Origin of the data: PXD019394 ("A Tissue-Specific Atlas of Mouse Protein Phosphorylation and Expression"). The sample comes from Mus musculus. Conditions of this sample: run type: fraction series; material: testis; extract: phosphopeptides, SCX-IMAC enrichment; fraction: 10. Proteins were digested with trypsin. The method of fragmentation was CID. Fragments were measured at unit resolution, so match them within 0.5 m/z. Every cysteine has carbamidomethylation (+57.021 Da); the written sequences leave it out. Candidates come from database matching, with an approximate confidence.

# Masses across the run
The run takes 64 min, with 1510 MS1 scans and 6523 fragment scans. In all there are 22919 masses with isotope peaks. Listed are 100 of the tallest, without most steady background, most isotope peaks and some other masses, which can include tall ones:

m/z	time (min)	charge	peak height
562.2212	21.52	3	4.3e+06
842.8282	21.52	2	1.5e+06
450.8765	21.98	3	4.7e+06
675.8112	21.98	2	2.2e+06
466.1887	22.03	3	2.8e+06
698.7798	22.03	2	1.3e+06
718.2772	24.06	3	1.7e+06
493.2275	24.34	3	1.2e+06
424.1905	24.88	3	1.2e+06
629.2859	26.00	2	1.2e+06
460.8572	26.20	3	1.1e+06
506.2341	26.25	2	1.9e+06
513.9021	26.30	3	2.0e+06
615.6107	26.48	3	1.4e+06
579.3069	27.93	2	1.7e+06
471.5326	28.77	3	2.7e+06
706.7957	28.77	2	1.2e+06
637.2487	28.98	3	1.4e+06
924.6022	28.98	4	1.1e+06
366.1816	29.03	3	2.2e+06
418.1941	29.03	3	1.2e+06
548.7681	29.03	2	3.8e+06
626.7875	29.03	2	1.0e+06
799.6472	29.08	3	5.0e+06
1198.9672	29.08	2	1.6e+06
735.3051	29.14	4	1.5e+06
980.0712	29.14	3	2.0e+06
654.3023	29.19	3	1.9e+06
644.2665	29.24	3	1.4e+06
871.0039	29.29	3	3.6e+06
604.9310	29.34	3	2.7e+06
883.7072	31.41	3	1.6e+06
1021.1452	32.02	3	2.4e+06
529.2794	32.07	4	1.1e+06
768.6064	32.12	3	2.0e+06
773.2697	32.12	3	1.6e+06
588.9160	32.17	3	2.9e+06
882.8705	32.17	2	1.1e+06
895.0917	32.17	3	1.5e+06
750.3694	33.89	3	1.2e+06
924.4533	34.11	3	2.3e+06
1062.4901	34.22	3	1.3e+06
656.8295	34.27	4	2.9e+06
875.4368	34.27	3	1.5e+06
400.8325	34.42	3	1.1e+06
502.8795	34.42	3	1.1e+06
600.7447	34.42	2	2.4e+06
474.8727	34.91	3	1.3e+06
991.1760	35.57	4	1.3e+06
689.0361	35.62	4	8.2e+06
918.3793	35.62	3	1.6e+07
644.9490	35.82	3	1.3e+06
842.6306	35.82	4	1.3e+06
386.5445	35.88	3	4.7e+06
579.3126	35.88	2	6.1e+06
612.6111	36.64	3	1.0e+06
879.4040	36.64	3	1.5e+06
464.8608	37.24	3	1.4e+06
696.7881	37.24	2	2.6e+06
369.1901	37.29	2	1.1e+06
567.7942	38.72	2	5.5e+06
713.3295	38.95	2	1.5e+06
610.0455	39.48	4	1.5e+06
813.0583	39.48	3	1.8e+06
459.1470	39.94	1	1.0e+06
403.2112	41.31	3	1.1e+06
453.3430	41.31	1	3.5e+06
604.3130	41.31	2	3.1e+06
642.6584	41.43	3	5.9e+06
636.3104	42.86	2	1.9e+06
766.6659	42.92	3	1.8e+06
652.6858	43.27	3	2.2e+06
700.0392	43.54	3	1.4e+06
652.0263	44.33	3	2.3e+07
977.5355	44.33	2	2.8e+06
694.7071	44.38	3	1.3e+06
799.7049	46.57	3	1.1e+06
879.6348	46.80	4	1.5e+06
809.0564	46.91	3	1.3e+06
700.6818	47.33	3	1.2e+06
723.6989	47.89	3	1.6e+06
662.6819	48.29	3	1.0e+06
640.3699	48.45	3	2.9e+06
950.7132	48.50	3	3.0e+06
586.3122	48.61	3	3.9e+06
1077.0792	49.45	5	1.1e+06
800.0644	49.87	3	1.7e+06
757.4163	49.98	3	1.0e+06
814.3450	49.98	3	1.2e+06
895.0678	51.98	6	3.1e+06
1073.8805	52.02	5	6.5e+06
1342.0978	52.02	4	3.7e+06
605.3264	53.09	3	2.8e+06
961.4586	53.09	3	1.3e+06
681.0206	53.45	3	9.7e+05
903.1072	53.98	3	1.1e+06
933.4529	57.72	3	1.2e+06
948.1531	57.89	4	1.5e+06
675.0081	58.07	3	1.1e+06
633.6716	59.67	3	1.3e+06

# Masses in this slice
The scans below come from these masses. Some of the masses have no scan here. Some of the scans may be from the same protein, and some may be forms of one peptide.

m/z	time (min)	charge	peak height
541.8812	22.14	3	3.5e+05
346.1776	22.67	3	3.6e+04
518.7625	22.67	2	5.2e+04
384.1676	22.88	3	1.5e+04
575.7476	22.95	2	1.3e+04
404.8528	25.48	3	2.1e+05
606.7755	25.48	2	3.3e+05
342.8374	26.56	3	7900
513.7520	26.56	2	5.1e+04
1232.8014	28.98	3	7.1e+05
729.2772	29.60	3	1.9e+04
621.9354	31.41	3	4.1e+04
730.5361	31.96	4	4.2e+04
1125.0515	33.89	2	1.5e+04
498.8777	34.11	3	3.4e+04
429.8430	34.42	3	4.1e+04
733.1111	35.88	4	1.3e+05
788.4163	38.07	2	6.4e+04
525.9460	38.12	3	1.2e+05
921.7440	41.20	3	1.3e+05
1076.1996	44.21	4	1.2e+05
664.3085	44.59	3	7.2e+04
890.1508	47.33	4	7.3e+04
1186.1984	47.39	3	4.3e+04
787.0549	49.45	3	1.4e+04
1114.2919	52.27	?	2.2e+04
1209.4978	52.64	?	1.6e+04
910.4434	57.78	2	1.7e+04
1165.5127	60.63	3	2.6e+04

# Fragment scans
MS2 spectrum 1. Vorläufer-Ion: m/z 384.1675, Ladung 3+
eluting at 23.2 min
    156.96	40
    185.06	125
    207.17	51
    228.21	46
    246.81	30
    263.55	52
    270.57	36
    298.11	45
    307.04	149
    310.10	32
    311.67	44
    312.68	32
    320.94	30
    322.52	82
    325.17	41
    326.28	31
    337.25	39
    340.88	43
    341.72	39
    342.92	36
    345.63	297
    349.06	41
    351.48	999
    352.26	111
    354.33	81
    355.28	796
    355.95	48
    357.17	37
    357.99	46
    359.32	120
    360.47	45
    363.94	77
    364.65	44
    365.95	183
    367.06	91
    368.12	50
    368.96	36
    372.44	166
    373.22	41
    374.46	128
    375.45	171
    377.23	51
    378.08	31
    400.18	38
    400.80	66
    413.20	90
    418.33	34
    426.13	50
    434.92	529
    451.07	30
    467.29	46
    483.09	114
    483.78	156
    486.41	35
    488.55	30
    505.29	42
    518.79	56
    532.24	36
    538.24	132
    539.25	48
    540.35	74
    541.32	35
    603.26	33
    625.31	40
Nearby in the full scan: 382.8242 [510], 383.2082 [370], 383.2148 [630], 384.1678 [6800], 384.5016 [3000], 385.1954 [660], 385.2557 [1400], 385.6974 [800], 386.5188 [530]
First choice: SPS[+79.9663]ADSIHTR
Conf.: very strong, 98%
From: Phosphatidylinositide phosphatase SAC2 (Inpp5f, Q8CDA1)
Interpreted peaks: b(2) 185.06, y(5)++ 307.04, b(4)-H3PO4 325.17, prec-H3PO4+++ 351.48, y(9)+++ 355.28, y(3) 413.20, y(8)-H3PO4++ 434.92, y(8)++ 483.78, b(5) 538.24, b(5) iso1 539.25, b(6) 625.31

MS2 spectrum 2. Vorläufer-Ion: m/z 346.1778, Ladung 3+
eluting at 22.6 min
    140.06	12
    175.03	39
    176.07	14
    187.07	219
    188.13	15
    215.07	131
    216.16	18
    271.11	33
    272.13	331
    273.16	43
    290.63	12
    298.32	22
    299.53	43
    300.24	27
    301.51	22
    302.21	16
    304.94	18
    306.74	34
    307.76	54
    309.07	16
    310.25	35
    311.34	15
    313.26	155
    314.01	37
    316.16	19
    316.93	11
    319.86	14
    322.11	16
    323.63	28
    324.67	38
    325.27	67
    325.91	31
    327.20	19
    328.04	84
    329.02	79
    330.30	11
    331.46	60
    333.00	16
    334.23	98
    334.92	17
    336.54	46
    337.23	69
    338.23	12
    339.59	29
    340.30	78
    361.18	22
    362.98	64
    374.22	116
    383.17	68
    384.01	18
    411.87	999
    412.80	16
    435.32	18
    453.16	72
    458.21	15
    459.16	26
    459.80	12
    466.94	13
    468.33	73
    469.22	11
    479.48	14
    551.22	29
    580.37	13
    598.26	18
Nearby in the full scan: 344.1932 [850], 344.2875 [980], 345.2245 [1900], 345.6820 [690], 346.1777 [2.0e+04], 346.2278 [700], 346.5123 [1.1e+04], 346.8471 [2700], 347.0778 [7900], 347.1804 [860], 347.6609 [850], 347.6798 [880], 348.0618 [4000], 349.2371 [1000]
First choice: TLTGPKS[+79.9663]PR
Conf.: very strong, 99%
From: Centrosomal protein of 120 kDa (Cep120, Q7TSG1)
Interpreted peaks: y(1) 175.03, b(4)++ or a(2) 187.07, b(2) 215.07, y(2) 272.13, b(7)-H3PO4++ 334.23, y(6)++ 361.18, b(7)-H2O++ 374.22, y(7)++ 411.87, y(8)++ 468.33

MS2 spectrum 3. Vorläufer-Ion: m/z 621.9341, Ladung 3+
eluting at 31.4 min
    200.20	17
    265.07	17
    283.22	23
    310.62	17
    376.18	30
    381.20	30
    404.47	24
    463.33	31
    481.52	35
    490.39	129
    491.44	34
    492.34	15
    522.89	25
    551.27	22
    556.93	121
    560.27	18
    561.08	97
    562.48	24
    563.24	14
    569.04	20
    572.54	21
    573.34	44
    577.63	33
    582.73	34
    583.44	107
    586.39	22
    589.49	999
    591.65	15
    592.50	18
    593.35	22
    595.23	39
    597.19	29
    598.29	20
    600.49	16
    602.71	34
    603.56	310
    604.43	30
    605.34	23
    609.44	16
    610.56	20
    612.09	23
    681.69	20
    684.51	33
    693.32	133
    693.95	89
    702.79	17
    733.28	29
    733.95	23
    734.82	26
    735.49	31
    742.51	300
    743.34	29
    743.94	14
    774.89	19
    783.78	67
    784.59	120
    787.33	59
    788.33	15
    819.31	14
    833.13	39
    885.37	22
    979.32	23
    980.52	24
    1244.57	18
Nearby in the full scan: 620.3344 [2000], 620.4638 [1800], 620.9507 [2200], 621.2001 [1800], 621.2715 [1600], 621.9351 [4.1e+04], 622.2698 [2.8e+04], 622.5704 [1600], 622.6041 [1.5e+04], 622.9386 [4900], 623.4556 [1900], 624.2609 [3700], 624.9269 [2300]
First choice: AKT[+79.9663]PT[+79.9663]PEPFDSETRK
Conf.: very strong, 99%
From: Nuclear receptor-binding protein 2 (Nrbp2, Q91V36)
Interpreted peaks: b(3)-H3PO4 283.22, b(3) 381.20, y(8)++ 490.39, b(5)-H3PO4 561.08, prec-H3PO4+++ 589.49, y(10)++ 603.56, y(12)-H3PO4++ 693.32, y(11)++ 693.95, y(6) 735.49, y(12)++ 742.51, y(13)-H3PO4++ 783.78, b(7)-H3PO4 787.33, b(7)-H3PO4 iso1 788.33, y(13)++ 833.13, b(7) 885.37, y(8) 979.32

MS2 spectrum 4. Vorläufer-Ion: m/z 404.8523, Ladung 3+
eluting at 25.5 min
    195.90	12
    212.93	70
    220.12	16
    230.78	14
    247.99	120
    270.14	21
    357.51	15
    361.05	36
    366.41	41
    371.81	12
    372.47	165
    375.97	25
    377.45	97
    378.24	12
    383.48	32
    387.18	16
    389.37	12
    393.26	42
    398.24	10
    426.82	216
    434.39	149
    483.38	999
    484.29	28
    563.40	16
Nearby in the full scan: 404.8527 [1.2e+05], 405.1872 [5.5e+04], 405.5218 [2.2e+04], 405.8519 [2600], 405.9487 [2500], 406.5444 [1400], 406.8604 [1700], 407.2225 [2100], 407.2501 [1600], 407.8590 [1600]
First choice: SCLVKGS[+79.9663]PER
Conf.: very strong, 99%
From: Phostensin (Ppp1r18, Q8BQ30)
Interpreted peaks: b(2) 247.99, b(3) 361.05, prec-H3PO4+++ 372.47, y(9)+++ 375.97, y(6)++ 377.45, y(7)++ 426.82, y(8)-H3PO4++ 434.39, y(8)++ 483.38

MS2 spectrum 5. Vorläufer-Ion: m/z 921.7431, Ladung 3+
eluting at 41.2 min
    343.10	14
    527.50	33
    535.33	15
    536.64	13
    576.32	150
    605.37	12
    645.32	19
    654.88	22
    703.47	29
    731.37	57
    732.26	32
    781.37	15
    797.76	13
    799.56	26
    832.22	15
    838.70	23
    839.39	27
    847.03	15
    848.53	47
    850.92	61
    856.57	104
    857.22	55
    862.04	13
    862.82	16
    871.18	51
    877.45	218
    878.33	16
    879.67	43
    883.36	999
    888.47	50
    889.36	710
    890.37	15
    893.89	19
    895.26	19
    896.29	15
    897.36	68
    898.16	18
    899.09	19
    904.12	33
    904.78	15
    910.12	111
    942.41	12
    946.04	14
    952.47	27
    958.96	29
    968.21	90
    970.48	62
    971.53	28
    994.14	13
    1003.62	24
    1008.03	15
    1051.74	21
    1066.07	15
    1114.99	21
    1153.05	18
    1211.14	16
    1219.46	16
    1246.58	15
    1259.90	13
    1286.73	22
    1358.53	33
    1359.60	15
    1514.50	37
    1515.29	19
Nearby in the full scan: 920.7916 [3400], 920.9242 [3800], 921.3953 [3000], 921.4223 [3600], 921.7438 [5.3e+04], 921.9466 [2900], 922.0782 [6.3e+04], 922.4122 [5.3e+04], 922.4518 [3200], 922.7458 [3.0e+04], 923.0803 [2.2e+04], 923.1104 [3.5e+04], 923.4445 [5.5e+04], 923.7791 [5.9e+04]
First choice: RADANLLTDTGTESS[+79.9663]PRS[+79.9663]PVCSLR
Conf.: moderate, 75%
Alternative assignments: RADANLLTDTGTES[+79.9663]SPRS[+79.9663]PVCSLR - very weak, 10%
These differ only in where the modification sits.
From: Exosome complex component RRP46 (Exosc5, Q9CRA8)
Interpreted peaks (top candidate): y(9)++ 576.32, y(11)++ 703.47, y(6) 731.37, y(6) iso1 732.26, y(15)-H3PO4++ 848.53, y(15)-H2O++ 888.47, prec-H3PO4+++ 889.36, y(15)++ 897.36, b(9)-H2O 952.47, b(18)-H3PO4++ 968.21, b(9) 970.48, b(9) iso1 971.53, b(20)++ 1114.99, b(13) 1358.53, b(13) iso1 1359.60

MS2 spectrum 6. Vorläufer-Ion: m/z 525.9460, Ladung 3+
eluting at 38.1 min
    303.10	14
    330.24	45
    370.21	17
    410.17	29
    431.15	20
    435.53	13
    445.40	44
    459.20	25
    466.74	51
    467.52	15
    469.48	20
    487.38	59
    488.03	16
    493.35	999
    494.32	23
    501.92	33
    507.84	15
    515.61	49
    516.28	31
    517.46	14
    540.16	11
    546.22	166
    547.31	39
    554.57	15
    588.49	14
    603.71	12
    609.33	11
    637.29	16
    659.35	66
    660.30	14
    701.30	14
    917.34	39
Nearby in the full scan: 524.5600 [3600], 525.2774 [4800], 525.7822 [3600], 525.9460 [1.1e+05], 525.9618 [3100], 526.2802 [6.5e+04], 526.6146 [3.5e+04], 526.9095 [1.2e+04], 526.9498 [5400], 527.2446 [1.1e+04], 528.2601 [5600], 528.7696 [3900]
First choice: KAAVVAS[+79.9663]PLLDQQR
Conf.: very strong, 99%
From: Zinc finger CCCH domain-containing protein 13 (Zc3h13, E9Q784)
Interpreted peaks: y(5)++ 330.24, b(9)-H3PO4++ 410.17, b(9)++ 459.20, b(10)-H3PO4++ 466.74, prec-H3PO4+++ 493.35, b(10)++ 515.61, y(4) 546.22, y(4) iso1 547.31, b(7)-H3PO4 609.33, y(5) 659.35, y(5) iso1 660.30, b(9) 917.34

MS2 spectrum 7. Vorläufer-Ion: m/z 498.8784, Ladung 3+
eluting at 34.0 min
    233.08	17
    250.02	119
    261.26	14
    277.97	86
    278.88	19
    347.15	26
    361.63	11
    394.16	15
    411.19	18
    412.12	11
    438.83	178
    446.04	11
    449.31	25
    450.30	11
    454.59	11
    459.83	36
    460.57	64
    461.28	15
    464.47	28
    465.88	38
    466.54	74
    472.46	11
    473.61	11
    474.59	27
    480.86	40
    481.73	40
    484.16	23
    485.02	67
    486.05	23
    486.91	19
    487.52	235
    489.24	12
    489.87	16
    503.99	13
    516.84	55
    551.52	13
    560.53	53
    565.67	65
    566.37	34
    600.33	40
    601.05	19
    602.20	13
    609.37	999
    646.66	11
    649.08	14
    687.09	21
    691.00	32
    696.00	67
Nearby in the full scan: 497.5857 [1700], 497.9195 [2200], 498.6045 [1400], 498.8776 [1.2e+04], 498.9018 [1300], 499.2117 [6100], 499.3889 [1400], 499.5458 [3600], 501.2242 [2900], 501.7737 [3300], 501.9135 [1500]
First choice: NYSSS[+79.9663]PPCHLPR
Conf.: moderate, 80%
Alternative assignments: NYSS[+79.9663]SPPCHLPR - very weak, 15%
These differ only in where the modification sits.
From: Transcriptional repressor NF-X1 (Nfx1, B1AY10)
Interpreted peaks (top candidate): a(2) 250.02, b(2) 277.97, b(3)-H2O 347.15, y(7)++ 438.83, b(8)++ 487.52, y(9)-H3PO4++ 516.84, y(9)++ 565.67, y(10)++ 609.37, y(11)++ 691.00

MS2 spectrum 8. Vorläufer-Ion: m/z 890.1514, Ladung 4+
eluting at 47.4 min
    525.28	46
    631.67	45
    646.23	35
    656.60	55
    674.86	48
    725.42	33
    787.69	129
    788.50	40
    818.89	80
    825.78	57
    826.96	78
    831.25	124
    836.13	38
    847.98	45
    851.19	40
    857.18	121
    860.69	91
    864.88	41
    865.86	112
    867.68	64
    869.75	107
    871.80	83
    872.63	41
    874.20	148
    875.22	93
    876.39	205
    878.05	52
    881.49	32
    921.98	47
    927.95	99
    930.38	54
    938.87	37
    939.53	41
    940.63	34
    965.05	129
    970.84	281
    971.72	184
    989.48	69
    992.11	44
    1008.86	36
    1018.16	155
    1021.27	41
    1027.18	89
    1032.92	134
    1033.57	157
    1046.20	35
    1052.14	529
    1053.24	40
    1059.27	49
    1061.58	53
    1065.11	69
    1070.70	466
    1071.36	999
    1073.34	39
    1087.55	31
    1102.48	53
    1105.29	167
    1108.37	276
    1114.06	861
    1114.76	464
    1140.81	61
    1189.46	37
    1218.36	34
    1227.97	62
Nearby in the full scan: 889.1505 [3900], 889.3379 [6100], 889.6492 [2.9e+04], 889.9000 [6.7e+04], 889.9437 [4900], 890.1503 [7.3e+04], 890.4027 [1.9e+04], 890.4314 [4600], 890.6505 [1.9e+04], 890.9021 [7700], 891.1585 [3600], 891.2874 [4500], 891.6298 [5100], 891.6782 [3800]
First choice: DTEGGWEDIVSSASSGTESSPQSPVTPDGKRS[+79.9663]PK via the M+2 peak
Conf.: moderate, 80%
Alternative assignments: DTEGGWEDIVSSASSGTESSPQS[+79.9663]PVTPDGKRSPK via the M+2 peak - very weak, 10%; DTEGGWEDIVSSASSGTESSPQSPVT[+79.9663]PDGKRSPK via the M+2 peak - very weak, 10%
These differ only in where the modification sits.
From: Liprin-beta-2 (Ppfibp2, O35711)
Interpreted peaks (top candidate): b(6) 646.23, y(14)++ 787.69, y(24)+++ 818.89, y(15)++ or b(17)-H2O++ 831.25, y(27)+++ 927.95, y(28)+++ 970.84, y(18)++ 989.48, y(19)++ 1018.16, y(29)+++ 1032.92, y(30)+++ 1052.14, y(20)++ 1061.58, b(10) 1102.48, y(21)++ 1105.29, y(32)+++ 1114.06, b(11) 1189.46

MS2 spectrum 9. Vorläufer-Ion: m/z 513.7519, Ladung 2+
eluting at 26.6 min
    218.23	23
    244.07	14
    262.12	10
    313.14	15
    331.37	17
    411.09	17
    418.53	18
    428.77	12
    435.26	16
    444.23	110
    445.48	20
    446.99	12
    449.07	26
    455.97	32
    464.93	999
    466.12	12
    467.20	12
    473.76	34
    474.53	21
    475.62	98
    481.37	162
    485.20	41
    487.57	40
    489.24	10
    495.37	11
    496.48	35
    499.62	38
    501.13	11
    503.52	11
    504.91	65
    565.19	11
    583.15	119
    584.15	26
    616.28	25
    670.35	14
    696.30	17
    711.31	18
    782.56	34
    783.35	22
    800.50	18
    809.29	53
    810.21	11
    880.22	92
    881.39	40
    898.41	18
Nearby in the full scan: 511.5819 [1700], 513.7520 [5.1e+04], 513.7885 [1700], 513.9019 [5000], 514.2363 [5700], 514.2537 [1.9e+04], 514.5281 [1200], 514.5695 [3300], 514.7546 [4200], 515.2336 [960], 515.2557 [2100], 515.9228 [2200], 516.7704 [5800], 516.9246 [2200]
First choice: SRS[+79.9663]GDILAK
Conf.: very strong, 98%
From: Proline-rich protein 5 (Prr5, Q812A5)
Interpreted peaks: y(2) 218.23, b(3)-H3PO4 313.14, y(4) 444.23, prec-H3PO4++ 464.93, b(5)-H3PO4 485.20, prec-H2O++ 504.91, b(5) 583.15, b(5) iso1 584.15, y(6) 616.28, b(7)-H3PO4 711.31, b(7) 809.29, b(7) iso1 810.21, b(8) 880.22, b(8) iso1 881.39

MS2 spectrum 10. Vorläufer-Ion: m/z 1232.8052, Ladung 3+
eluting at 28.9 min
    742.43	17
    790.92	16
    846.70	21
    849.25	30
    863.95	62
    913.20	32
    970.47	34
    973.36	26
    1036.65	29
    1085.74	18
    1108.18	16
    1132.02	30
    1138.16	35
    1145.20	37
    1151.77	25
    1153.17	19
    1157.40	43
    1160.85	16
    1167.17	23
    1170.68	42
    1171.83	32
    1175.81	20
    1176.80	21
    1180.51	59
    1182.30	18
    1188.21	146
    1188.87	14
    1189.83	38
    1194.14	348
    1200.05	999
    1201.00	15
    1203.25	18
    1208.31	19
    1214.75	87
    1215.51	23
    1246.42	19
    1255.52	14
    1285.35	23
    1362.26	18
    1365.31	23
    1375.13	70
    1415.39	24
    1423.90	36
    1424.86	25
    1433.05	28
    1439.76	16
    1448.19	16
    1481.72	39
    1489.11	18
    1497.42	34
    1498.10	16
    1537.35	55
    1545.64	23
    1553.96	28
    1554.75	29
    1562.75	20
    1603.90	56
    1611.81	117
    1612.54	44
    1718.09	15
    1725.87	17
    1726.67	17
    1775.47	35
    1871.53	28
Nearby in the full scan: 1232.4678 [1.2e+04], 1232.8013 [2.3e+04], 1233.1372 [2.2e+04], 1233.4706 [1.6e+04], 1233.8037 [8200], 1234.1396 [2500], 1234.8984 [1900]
First choice: VSSTDDEDTCQAGCTEDDETSHS[+79.9663]DRDIDNNVK via the M+1 peak
Conf.: weak, 50%
Alternative assignments: VSSTDDEDTCQAGCTEDDETS[+79.9663]HSDRDIDNNVK via the M+1 peak - very weak, 35%; VSSTDDEDTCQAGCTEDDET[+79.9663]SHSDRDIDNNVK via the M+1 peak - very weak, 15%
These differ only in where the modification sits.
From: Testis-specific protein TSX (Tsx, P70675)
Interpreted peaks (top candidate): b(8) 849.25, y(15)-H3PO4++ 863.95, y(16)++ 970.47, y(8) 973.36, y(10)-H3PO4 1157.40, y(21)-H3PO4++ 1180.51, y(20)++ 1194.14, prec-H3PO4+++ 1200.05, y(24)-H3PO4++ 1375.13, y(25)++ 1481.72, b(27)++ 1553.96, y(27)++ 1603.90, b(28)++ or y(14)-H3PO4 1611.81, b(31)++ 1775.47, b(17) 1871.53

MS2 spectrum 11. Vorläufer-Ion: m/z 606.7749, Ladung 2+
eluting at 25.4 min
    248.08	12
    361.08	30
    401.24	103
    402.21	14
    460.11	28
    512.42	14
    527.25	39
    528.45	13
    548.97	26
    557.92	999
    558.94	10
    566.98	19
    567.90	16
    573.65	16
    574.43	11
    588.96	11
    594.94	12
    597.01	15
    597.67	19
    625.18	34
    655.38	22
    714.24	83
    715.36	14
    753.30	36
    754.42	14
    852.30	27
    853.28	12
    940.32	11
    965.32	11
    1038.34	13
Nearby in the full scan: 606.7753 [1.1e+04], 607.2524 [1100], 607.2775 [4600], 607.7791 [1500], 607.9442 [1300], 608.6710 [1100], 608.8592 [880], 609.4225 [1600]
First choice: SCLVKGS[+79.9663]PER
Conf.: very strong, 99%
From: Phostensin (Ppp1r18, Q8BQ30)
Interpreted peaks: b(3) 361.08, y(3) 401.24, y(3) iso1 402.21, b(4) 460.11, y(5)-H3PO4 527.25, y(5)-H3PO4 iso1 528.45, prec-H3PO4++ 557.92, y(5) 625.18, y(6)-H3PO4 655.38, b(7)-H3PO4 714.24, b(7)-H3PO4 iso1 715.36, y(6) 753.30, y(7) 852.30, y(7) iso1 853.28, b(9)-H3PO4 940.32, b(9) 1038.34

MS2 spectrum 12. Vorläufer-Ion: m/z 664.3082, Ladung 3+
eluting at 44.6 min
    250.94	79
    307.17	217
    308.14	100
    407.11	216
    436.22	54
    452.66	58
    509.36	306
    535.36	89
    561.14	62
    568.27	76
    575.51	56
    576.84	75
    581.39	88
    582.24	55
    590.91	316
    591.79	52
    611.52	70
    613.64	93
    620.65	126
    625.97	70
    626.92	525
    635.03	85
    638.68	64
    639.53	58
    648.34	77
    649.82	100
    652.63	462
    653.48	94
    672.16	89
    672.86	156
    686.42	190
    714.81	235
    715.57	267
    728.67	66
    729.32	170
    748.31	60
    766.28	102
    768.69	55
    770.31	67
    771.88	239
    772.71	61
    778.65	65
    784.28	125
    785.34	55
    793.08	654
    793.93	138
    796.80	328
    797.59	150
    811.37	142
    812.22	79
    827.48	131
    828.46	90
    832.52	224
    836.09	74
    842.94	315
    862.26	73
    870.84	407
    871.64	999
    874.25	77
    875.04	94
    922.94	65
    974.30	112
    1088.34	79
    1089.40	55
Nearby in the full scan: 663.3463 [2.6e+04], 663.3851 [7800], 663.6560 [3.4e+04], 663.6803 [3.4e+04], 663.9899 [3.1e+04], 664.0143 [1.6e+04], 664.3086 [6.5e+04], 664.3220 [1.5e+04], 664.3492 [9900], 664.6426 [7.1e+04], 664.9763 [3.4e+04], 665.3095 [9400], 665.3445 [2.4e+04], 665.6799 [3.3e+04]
First choice: [+42.0106]-AHGVPFDHNYYIVECK
Conf.: very strong, 99%
From: Homeobox protein Rhox13 (Rhox13, F6YCR7)
Interpreted peaks: b(2) 250.94, y(2) 307.17, b(4) 407.11, y(3) 436.22, b(9)++ 509.36, y(4) 535.36, b(10)++ 590.91, y(9)++ 613.64, y(15)+++ 626.92, y(5) 648.34, b(11)++ 672.16, b(12)++ 729.32, b(7)-H2O 748.31, b(7) 766.28, y(12)++ 793.08, y(6) 811.37, y(6) iso1 812.22, y(14)++ 870.84, b(15)++ 922.94, y(7) 974.30, y(8) 1088.34, y(8) iso1 1089.40

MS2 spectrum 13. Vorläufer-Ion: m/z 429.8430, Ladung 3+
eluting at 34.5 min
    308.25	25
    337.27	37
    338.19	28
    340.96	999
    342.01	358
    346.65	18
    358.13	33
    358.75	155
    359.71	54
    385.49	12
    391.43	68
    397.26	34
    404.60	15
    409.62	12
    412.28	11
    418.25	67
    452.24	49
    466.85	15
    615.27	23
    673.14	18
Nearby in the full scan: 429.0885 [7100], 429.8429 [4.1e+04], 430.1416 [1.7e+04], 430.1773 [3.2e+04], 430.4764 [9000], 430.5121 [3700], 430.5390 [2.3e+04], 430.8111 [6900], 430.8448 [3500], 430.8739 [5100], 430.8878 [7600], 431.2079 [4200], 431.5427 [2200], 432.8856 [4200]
First choice: S[+79.9663]RSFDYNYR
Conf.: weak, 45%
Alternative assignments: SRS[+79.9663]FDYNYR - weak, 45%
These differ only in where the modification sits.
From: Serine/arginine-rich splicing factor 10 (Srsf10, Q9R0U0)
Interpreted peaks (top candidate): y(4)++ 308.25, b(5)++ 337.27, y(3) 452.24, y(4) 615.27

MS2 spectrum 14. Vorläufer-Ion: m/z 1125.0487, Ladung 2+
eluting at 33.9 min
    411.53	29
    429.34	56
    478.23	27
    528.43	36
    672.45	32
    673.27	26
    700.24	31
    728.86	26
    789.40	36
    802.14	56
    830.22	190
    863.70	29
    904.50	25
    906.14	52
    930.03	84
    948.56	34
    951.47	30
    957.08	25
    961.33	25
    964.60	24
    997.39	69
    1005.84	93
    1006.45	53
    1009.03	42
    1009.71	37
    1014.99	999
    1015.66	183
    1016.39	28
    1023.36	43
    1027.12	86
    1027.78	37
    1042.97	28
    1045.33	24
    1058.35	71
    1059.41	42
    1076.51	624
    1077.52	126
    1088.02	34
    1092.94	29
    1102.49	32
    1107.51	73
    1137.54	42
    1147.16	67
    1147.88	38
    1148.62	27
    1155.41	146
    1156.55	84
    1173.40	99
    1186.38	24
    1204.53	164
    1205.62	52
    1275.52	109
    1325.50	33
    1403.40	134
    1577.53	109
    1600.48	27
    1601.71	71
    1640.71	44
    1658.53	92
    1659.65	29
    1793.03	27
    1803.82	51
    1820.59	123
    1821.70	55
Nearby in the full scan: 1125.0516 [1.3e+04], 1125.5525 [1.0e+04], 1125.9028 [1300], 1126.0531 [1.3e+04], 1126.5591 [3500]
First choice: no confident match

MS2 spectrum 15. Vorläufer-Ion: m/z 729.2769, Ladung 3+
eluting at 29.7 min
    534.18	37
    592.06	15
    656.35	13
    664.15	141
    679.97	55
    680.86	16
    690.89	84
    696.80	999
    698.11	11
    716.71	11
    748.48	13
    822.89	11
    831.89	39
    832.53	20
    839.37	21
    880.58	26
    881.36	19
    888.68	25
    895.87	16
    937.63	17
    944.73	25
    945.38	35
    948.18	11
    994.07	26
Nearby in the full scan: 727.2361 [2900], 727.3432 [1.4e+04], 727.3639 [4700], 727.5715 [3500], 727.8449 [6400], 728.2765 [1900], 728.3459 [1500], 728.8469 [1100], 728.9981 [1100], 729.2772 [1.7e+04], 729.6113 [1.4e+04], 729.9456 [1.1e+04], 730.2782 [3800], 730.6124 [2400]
First choice: AKILS[+79.9663]DS[+79.9663]EDCEEKCGER
Conf.: strong, 90%
From: Bromodomain and WD repeat-containing protein 1 (Brwd1, Q921C3)
Interpreted peaks: y(8)++ 534.18, y(11)-H3PO4++ 690.89, prec-H3PO4+++ 696.80, y(13)-H3PO4++ 831.89, y(13)++ 880.58, y(14)-H3PO4++ 888.68, y(15)-H3PO4++ 944.73, y(15)++ 994.07

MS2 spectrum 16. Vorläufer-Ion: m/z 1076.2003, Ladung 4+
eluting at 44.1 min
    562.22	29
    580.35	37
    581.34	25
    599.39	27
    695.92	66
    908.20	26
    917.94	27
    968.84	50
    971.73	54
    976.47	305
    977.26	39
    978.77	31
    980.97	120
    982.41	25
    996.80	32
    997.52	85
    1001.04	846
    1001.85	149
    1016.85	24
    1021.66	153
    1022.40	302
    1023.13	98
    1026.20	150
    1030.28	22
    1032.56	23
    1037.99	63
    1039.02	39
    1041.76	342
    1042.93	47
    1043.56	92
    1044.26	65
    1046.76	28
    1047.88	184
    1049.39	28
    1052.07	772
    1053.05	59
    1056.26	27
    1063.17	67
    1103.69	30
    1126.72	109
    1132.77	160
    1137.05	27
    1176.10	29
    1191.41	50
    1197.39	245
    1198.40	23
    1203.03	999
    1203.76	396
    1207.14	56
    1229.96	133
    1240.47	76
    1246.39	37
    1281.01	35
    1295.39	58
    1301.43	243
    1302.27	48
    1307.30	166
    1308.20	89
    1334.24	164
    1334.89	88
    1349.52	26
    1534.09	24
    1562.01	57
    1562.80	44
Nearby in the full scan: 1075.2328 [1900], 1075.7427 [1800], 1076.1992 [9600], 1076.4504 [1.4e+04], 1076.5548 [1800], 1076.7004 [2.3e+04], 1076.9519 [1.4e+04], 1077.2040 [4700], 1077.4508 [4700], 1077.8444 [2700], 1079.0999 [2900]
First choice: NST[+79.9663]PSEPDSGQGPPAEEEEGEEEAAKEEAEAQGVRDHESL
Conf.: weak, 40%
Alternative assignments: NS[+79.9663]TPSEPDSGQGPPAEEEEGEEEAAKEEAEAQGVRDHESL - very weak, 20%; NSTPS[+79.9663]EPDSGQGPPAEEEEGEEEAAKEEAEAQGVRDHESL - very weak, 20%; NSTPSEPDS[+79.9663]GQGPPAEEEEGEEEAAKEEAEAQGVRDHESL - very weak, 5%
These differ only in where the modification sits.
From: Hepatoma-derived growth factor (Hdgf, P51859)
Interpreted peaks (top candidate): b(8) 908.20, y(28)+++ or y(9)-H2O 1022.40, y(29)+++ 1041.76, y(19)++ 1049.39, y(34)+++ 1203.03, y(22)++ 1207.14, y(11) 1240.47, y(37)+++ 1307.30, b(13) 1334.24, y(38)-H3PO4+++ 1334.89

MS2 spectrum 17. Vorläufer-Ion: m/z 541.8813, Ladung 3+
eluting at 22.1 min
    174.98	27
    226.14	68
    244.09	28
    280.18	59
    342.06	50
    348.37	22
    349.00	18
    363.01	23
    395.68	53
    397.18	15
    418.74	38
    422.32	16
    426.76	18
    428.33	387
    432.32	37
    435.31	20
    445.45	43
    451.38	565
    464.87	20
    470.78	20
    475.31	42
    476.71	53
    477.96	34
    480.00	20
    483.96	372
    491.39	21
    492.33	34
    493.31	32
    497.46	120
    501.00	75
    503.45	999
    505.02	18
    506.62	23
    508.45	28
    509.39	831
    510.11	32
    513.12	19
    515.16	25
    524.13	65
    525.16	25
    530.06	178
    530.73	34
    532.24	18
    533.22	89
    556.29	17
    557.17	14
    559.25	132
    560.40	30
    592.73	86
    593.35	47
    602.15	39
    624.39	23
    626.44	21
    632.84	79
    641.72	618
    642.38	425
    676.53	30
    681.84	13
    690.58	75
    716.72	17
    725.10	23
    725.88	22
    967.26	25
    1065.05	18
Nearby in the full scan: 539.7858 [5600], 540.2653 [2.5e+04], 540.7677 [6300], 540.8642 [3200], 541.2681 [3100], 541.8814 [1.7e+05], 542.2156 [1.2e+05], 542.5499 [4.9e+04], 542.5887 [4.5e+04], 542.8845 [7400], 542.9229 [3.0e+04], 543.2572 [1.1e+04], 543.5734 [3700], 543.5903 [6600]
First choice: SSS[+79.9663]PGQHHS[+79.9663]PLSSR
Conf.: weak, 55%
Alternative assignments: S[+79.9663]SSPGQHHS[+79.9663]PLSSR - very weak, 30%; SS[+79.9663]SPGQHHS[+79.9663]PLSSR - very weak, 10%
These differ only in where the modification sits.
From: Zinc finger CCCH domain-containing protein 13 (Zc3h13, E9Q784)
Interpreted peaks (top candidate): y(5)++ 280.18, b(3) 342.06, y(11)+++ 428.33, y(7)++ 432.32, b(13)-H3PO4+++ or y(12)-H3PO4+++ 451.38, y(12)+++ or b(13)+++ 483.96, y(8)++ 501.00, prec-H3PO4+++ 509.39, b(9)++ 533.22, y(5) 559.25, y(5) iso1 560.40, y(11)-H3PO4++ 592.73, b(6) 624.39, y(11)++ 641.72, b(9)-H3PO4 967.26

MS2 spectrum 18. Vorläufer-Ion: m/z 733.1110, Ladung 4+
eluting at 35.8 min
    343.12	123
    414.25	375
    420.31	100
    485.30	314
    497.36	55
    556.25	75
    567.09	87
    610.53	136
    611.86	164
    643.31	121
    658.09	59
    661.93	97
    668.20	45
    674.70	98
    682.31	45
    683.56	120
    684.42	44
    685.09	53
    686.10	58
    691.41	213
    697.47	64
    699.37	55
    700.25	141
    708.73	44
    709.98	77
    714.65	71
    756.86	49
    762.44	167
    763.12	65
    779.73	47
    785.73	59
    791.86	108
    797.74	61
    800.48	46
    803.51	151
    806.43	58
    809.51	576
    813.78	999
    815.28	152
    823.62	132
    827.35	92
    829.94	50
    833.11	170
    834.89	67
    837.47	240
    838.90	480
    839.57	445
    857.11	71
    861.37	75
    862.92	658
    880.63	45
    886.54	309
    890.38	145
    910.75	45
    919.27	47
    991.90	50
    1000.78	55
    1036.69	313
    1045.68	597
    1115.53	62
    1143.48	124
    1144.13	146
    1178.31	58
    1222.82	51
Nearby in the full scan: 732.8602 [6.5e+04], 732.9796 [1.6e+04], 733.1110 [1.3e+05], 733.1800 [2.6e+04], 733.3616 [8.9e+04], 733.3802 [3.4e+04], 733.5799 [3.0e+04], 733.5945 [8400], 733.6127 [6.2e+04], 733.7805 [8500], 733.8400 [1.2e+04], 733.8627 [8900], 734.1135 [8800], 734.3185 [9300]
First choice: VVNITS[+79.9663]PTHDGSSRSPTTTAPVSAAAAPR via the M+1 peak
Conf.: moderate, 65%
Alternative assignments: VVNIT[+79.9663]SPTHDGSSRSPTTTAPVSAAAAPR via the M+1 peak - very weak, 10%; VVNITSPTHDGSSRS[+79.9663]PTTTAPVSAAAAPR via the M+1 peak - very weak, 10%
These differ only in where the modification sits.
From: ETS-related transcription factor Elf-2 (Elf2, Q9JHC9), if the peptide is right
Interpreted peaks (top candidate): y(3) 343.12, y(4) 414.25, y(9)++ 420.31, y(5) 485.30, y(6) 556.25, y(7) 643.31, y(15)++ 699.37, b(23)+++ 791.86, b(16)-H3PO4++ 809.51, y(9) 839.57, b(26)+++ 862.92, b(27)+++ or b(28)-H3PO4+++ 886.54, b(20)-H2O++ 1036.69, b(20)++ 1045.68, b(22)++ 1143.48, b(24)++ 1222.82

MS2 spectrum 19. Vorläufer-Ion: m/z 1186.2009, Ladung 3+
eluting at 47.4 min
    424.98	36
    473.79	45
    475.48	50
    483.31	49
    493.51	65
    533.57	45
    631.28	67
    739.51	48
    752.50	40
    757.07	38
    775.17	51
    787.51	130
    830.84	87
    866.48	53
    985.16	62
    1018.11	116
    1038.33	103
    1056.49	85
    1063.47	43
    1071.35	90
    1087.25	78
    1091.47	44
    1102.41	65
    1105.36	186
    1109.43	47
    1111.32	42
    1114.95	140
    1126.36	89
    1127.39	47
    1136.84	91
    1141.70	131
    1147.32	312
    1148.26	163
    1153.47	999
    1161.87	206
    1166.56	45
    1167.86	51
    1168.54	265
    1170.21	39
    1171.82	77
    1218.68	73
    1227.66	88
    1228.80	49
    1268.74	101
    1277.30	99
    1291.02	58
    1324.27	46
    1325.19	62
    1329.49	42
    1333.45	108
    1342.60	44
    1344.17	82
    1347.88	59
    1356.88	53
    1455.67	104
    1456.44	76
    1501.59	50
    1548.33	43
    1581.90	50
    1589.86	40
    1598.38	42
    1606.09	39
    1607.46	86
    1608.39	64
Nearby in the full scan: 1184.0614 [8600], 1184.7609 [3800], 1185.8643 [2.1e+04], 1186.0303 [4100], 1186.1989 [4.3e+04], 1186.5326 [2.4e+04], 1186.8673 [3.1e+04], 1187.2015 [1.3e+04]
First choice: DTEGGWEDIVSSASSGTESSPQSPVTPDGKRS[+79.9663]PK via the M+1 peak
Conf.: strong, 90%
From: Liprin-beta-2 (Ppfibp2, O35711)
Interpreted peaks: y(11)++ 631.28, y(6) 752.50, b(7) 775.17, y(14)++ 787.51, y(15)++ 830.84, y(8)-H3PO4 866.48, y(19)++ 1018.11, y(31)-H3PO4+++ 1038.33, y(21)-H3PO4++ 1056.49, y(22)-H3PO4++ 1091.47, b(10) 1102.41, y(21)++ 1105.36, y(33)-H2O+++ 1141.70, prec-H3PO4+++ 1153.47, y(24)++ 1227.66, y(25)++ 1277.30, b(13)-H2O 1329.49, y(26)++ 1333.45, y(28)++ 1455.67

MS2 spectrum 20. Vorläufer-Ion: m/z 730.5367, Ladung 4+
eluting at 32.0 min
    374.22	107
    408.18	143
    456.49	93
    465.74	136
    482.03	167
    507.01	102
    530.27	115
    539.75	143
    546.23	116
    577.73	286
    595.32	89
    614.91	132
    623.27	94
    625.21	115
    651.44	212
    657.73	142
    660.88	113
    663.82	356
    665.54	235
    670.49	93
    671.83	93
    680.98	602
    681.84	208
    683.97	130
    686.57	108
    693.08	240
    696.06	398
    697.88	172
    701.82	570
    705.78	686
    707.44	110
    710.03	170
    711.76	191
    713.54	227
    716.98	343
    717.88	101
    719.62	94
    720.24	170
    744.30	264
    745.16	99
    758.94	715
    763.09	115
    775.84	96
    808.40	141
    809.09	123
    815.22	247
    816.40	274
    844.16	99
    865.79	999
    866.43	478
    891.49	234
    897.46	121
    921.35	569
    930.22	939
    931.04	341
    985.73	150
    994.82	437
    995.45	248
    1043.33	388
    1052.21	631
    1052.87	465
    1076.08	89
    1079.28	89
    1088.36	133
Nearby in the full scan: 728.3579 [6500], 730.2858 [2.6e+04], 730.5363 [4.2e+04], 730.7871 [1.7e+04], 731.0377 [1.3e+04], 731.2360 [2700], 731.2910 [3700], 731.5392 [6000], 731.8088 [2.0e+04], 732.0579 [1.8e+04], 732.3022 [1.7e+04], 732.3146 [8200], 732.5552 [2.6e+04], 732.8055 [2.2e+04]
First choice: VEEEQEADEEDVS[+79.9663]EEEAEDREGASK via the M+1 peak
Conf.: moderate, 80%
Alternative assignments: VEEEQEADEEDVSEEEAEDREGAS[+79.9663]K via the M+1 peak - very weak, 5%
These differ only in where the modification sits.
From: Thioredoxin-related transmembrane protein 1 (Tmx1, Q8VBT0)
Interpreted peaks (top candidate): y(17)+++ 663.82, b(12)++ 701.82, prec-H3PO4++++ 705.78, b(6) 744.30, b(6) iso1 745.16, y(13)++ 758.94, y(14)++ 808.40, b(7) 815.22, y(15)++ 865.79, y(8) 891.49, b(8) or y(16)++ 930.22, y(17)++ 994.82, y(18)++ 1052.21

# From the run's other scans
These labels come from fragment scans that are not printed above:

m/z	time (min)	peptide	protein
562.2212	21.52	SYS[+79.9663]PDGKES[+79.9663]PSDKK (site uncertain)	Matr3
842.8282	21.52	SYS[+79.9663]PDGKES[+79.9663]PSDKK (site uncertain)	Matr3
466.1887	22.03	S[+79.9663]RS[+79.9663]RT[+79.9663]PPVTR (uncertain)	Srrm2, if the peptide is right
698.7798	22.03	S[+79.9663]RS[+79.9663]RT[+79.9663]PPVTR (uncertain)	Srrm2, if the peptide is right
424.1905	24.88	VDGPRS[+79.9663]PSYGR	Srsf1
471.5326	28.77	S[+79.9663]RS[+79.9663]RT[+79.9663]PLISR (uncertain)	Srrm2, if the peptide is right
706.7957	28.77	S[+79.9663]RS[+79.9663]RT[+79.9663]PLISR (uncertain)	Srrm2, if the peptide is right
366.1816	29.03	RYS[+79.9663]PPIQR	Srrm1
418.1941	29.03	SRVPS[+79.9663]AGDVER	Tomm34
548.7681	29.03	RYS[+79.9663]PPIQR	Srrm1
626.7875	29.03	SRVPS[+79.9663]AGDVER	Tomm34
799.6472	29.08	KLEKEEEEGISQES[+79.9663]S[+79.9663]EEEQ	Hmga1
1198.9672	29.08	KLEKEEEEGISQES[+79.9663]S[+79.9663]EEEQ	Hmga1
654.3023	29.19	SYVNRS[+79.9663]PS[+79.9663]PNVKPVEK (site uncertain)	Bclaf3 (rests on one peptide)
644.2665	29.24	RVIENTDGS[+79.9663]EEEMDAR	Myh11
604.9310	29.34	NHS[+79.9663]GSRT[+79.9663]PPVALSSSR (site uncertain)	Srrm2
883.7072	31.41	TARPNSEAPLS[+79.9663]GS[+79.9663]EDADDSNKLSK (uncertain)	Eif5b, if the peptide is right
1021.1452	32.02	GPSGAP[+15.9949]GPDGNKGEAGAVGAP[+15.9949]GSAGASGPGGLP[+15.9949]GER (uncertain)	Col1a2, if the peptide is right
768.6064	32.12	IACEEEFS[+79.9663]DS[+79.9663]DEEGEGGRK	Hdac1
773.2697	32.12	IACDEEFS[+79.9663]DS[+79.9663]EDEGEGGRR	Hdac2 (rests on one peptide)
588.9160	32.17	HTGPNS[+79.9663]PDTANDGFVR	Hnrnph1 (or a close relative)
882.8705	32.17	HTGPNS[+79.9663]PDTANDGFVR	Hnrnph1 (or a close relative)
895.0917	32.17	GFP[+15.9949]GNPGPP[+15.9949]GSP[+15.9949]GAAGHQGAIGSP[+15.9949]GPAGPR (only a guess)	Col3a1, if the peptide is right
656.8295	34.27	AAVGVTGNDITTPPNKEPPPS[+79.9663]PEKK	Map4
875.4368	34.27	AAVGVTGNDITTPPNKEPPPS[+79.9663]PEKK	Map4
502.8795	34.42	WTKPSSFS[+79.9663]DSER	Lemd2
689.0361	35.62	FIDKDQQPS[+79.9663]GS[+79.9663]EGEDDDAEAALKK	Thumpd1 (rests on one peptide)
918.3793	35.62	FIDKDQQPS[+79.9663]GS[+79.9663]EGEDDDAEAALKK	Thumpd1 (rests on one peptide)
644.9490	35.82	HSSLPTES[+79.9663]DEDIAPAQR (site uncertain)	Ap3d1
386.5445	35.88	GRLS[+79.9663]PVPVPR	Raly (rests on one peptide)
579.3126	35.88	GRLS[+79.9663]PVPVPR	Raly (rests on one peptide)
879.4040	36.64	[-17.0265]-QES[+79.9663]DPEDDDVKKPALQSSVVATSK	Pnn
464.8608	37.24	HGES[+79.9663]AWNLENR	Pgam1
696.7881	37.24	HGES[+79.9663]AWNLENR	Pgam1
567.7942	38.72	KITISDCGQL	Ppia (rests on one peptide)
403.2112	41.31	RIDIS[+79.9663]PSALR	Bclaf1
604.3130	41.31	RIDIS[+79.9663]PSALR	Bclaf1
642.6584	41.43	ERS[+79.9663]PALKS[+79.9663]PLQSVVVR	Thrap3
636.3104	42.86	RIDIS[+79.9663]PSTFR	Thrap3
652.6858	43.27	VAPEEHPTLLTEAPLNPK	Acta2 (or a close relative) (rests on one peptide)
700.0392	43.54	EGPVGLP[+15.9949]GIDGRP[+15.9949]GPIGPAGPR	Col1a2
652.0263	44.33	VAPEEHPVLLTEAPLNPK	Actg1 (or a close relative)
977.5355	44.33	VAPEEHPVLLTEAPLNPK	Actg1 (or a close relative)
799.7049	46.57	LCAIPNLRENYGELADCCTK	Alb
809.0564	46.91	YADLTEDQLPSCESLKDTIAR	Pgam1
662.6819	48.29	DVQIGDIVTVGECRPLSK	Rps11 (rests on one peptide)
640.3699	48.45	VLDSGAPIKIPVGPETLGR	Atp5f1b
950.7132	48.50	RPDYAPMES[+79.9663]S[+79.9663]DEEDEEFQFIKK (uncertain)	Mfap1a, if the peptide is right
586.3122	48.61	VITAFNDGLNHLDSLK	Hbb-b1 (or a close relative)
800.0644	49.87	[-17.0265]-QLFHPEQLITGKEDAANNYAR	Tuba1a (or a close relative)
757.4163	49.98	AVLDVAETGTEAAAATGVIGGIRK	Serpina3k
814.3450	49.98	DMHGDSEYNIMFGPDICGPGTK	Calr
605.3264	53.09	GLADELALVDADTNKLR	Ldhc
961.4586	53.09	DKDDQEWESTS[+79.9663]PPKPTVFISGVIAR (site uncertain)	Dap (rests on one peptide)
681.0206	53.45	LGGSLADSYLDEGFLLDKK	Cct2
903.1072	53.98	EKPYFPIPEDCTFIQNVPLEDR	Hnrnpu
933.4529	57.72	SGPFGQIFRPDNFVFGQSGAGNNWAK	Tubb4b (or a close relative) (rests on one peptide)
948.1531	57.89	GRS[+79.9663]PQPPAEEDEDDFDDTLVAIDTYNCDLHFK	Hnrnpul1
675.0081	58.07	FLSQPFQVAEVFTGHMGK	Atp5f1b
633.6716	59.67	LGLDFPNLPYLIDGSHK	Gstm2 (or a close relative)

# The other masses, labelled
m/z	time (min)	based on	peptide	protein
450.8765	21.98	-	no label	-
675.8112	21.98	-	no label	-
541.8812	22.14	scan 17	SSS[+79.9663]PGQHHS[+79.9663]PLSSR (site uncertain)	Zc3h13
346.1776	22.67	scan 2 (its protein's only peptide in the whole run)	TLTGPKS[+79.9663]PR	Cep120 (rests on one peptide)
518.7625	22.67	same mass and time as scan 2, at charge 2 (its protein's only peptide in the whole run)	TLTGPKS[+79.9663]PR	Cep120 (rests on one peptide)
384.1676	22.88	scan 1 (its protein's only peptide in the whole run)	SPS[+79.9663]ADSIHTR	Inpp5f (rests on one peptide)
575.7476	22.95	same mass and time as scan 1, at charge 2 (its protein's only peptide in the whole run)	SPS[+79.9663]ADSIHTR	Inpp5f (rests on one peptide)
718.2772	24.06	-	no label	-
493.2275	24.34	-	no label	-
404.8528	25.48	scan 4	SCLVKGS[+79.9663]PER	Ppp1r18
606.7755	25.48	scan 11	SCLVKGS[+79.9663]PER	Ppp1r18
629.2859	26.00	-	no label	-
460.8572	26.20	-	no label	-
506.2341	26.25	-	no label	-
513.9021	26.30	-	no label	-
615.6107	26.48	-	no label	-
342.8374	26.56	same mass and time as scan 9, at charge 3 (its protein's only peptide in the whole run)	SRS[+79.9663]GDILAK	Prr5 (rests on one peptide)
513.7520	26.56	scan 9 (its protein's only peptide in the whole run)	SRS[+79.9663]GDILAK	Prr5 (rests on one peptide)
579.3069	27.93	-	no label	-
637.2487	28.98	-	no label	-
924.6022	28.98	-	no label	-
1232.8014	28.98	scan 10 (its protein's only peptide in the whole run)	VSSTDDEDTCQAGCTEDDETSHS[+79.9663]DRDIDNNVK via the M+1 peak (site uncertain)	Tsx (rests on one peptide)
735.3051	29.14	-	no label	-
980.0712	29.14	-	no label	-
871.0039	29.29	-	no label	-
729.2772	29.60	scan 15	AKILS[+79.9663]DS[+79.9663]EDCEEKCGER	Brwd1
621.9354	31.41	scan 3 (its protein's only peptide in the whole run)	AKT[+79.9663]PT[+79.9663]PEPFDSETRK	Nrbp2 (rests on one peptide)
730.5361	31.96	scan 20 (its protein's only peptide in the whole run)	VEEEQEADEEDVS[+79.9663]EEEAEDREGASK via the M+1 peak (site uncertain)	Tmx1 (rests on one peptide)
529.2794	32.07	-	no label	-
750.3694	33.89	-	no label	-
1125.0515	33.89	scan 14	no label	-
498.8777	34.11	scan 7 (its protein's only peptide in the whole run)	NYSSS[+79.9663]PPCHLPR (site uncertain)	Nfx1 (rests on one peptide)
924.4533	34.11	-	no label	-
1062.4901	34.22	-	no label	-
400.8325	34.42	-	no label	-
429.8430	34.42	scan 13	S[+79.9663]RSFDYNYR (site uncertain)	Srsf10
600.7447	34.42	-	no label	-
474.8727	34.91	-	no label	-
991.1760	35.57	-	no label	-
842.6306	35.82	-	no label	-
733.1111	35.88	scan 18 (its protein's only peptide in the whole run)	VVNITS[+79.9663]PTHDGSSRSPTTTAPVSAAAAPR via the M+1 peak (uncertain)	Elf2, if the peptide is right (rests on one peptide)
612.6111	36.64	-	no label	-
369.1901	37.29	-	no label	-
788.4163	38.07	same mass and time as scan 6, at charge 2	KAAVVAS[+79.9663]PLLDQQR	Zc3h13
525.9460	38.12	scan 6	KAAVVAS[+79.9663]PLLDQQR	Zc3h13
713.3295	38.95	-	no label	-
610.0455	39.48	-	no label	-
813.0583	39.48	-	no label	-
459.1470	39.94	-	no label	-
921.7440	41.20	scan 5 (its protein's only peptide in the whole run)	RADANLLTDTGTESS[+79.9663]PRS[+79.9663]PVCSLR (site uncertain)	Exosc5 (rests on one peptide)
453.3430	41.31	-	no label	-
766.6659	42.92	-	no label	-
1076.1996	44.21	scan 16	NST[+79.9663]PSEPDSGQGPPAEEEEGEEEAAKEEAEAQGVRDHESL (site uncertain)	Hdgf
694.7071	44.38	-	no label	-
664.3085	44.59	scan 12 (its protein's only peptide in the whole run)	[+42.0106]-AHGVPFDHNYYIVECK	Rhox13 (rests on one peptide)
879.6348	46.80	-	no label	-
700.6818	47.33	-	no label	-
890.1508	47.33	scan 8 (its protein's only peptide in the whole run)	DTEGGWEDIVSSASSGTESSPQSPVTPDGKRS[+79.9663]PK via the M+2 peak (site uncertain)	Ppfibp2 (rests on one peptide)
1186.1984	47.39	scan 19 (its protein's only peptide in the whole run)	DTEGGWEDIVSSASSGTESSPQSPVTPDGKRS[+79.9663]PK via the M+1 peak	Ppfibp2 (rests on one peptide)
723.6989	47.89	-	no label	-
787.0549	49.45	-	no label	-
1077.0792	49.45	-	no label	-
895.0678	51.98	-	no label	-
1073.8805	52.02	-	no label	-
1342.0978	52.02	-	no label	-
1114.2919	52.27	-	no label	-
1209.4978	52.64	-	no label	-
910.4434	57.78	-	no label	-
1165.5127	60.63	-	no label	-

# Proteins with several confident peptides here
- Scans 6 and 17: 2 peptides of Zinc finger CCCH domain-containing protein 13 (Zc3h13, E9Q784). These scans cover residues 236-249 and 316-329 of its 1729 residues.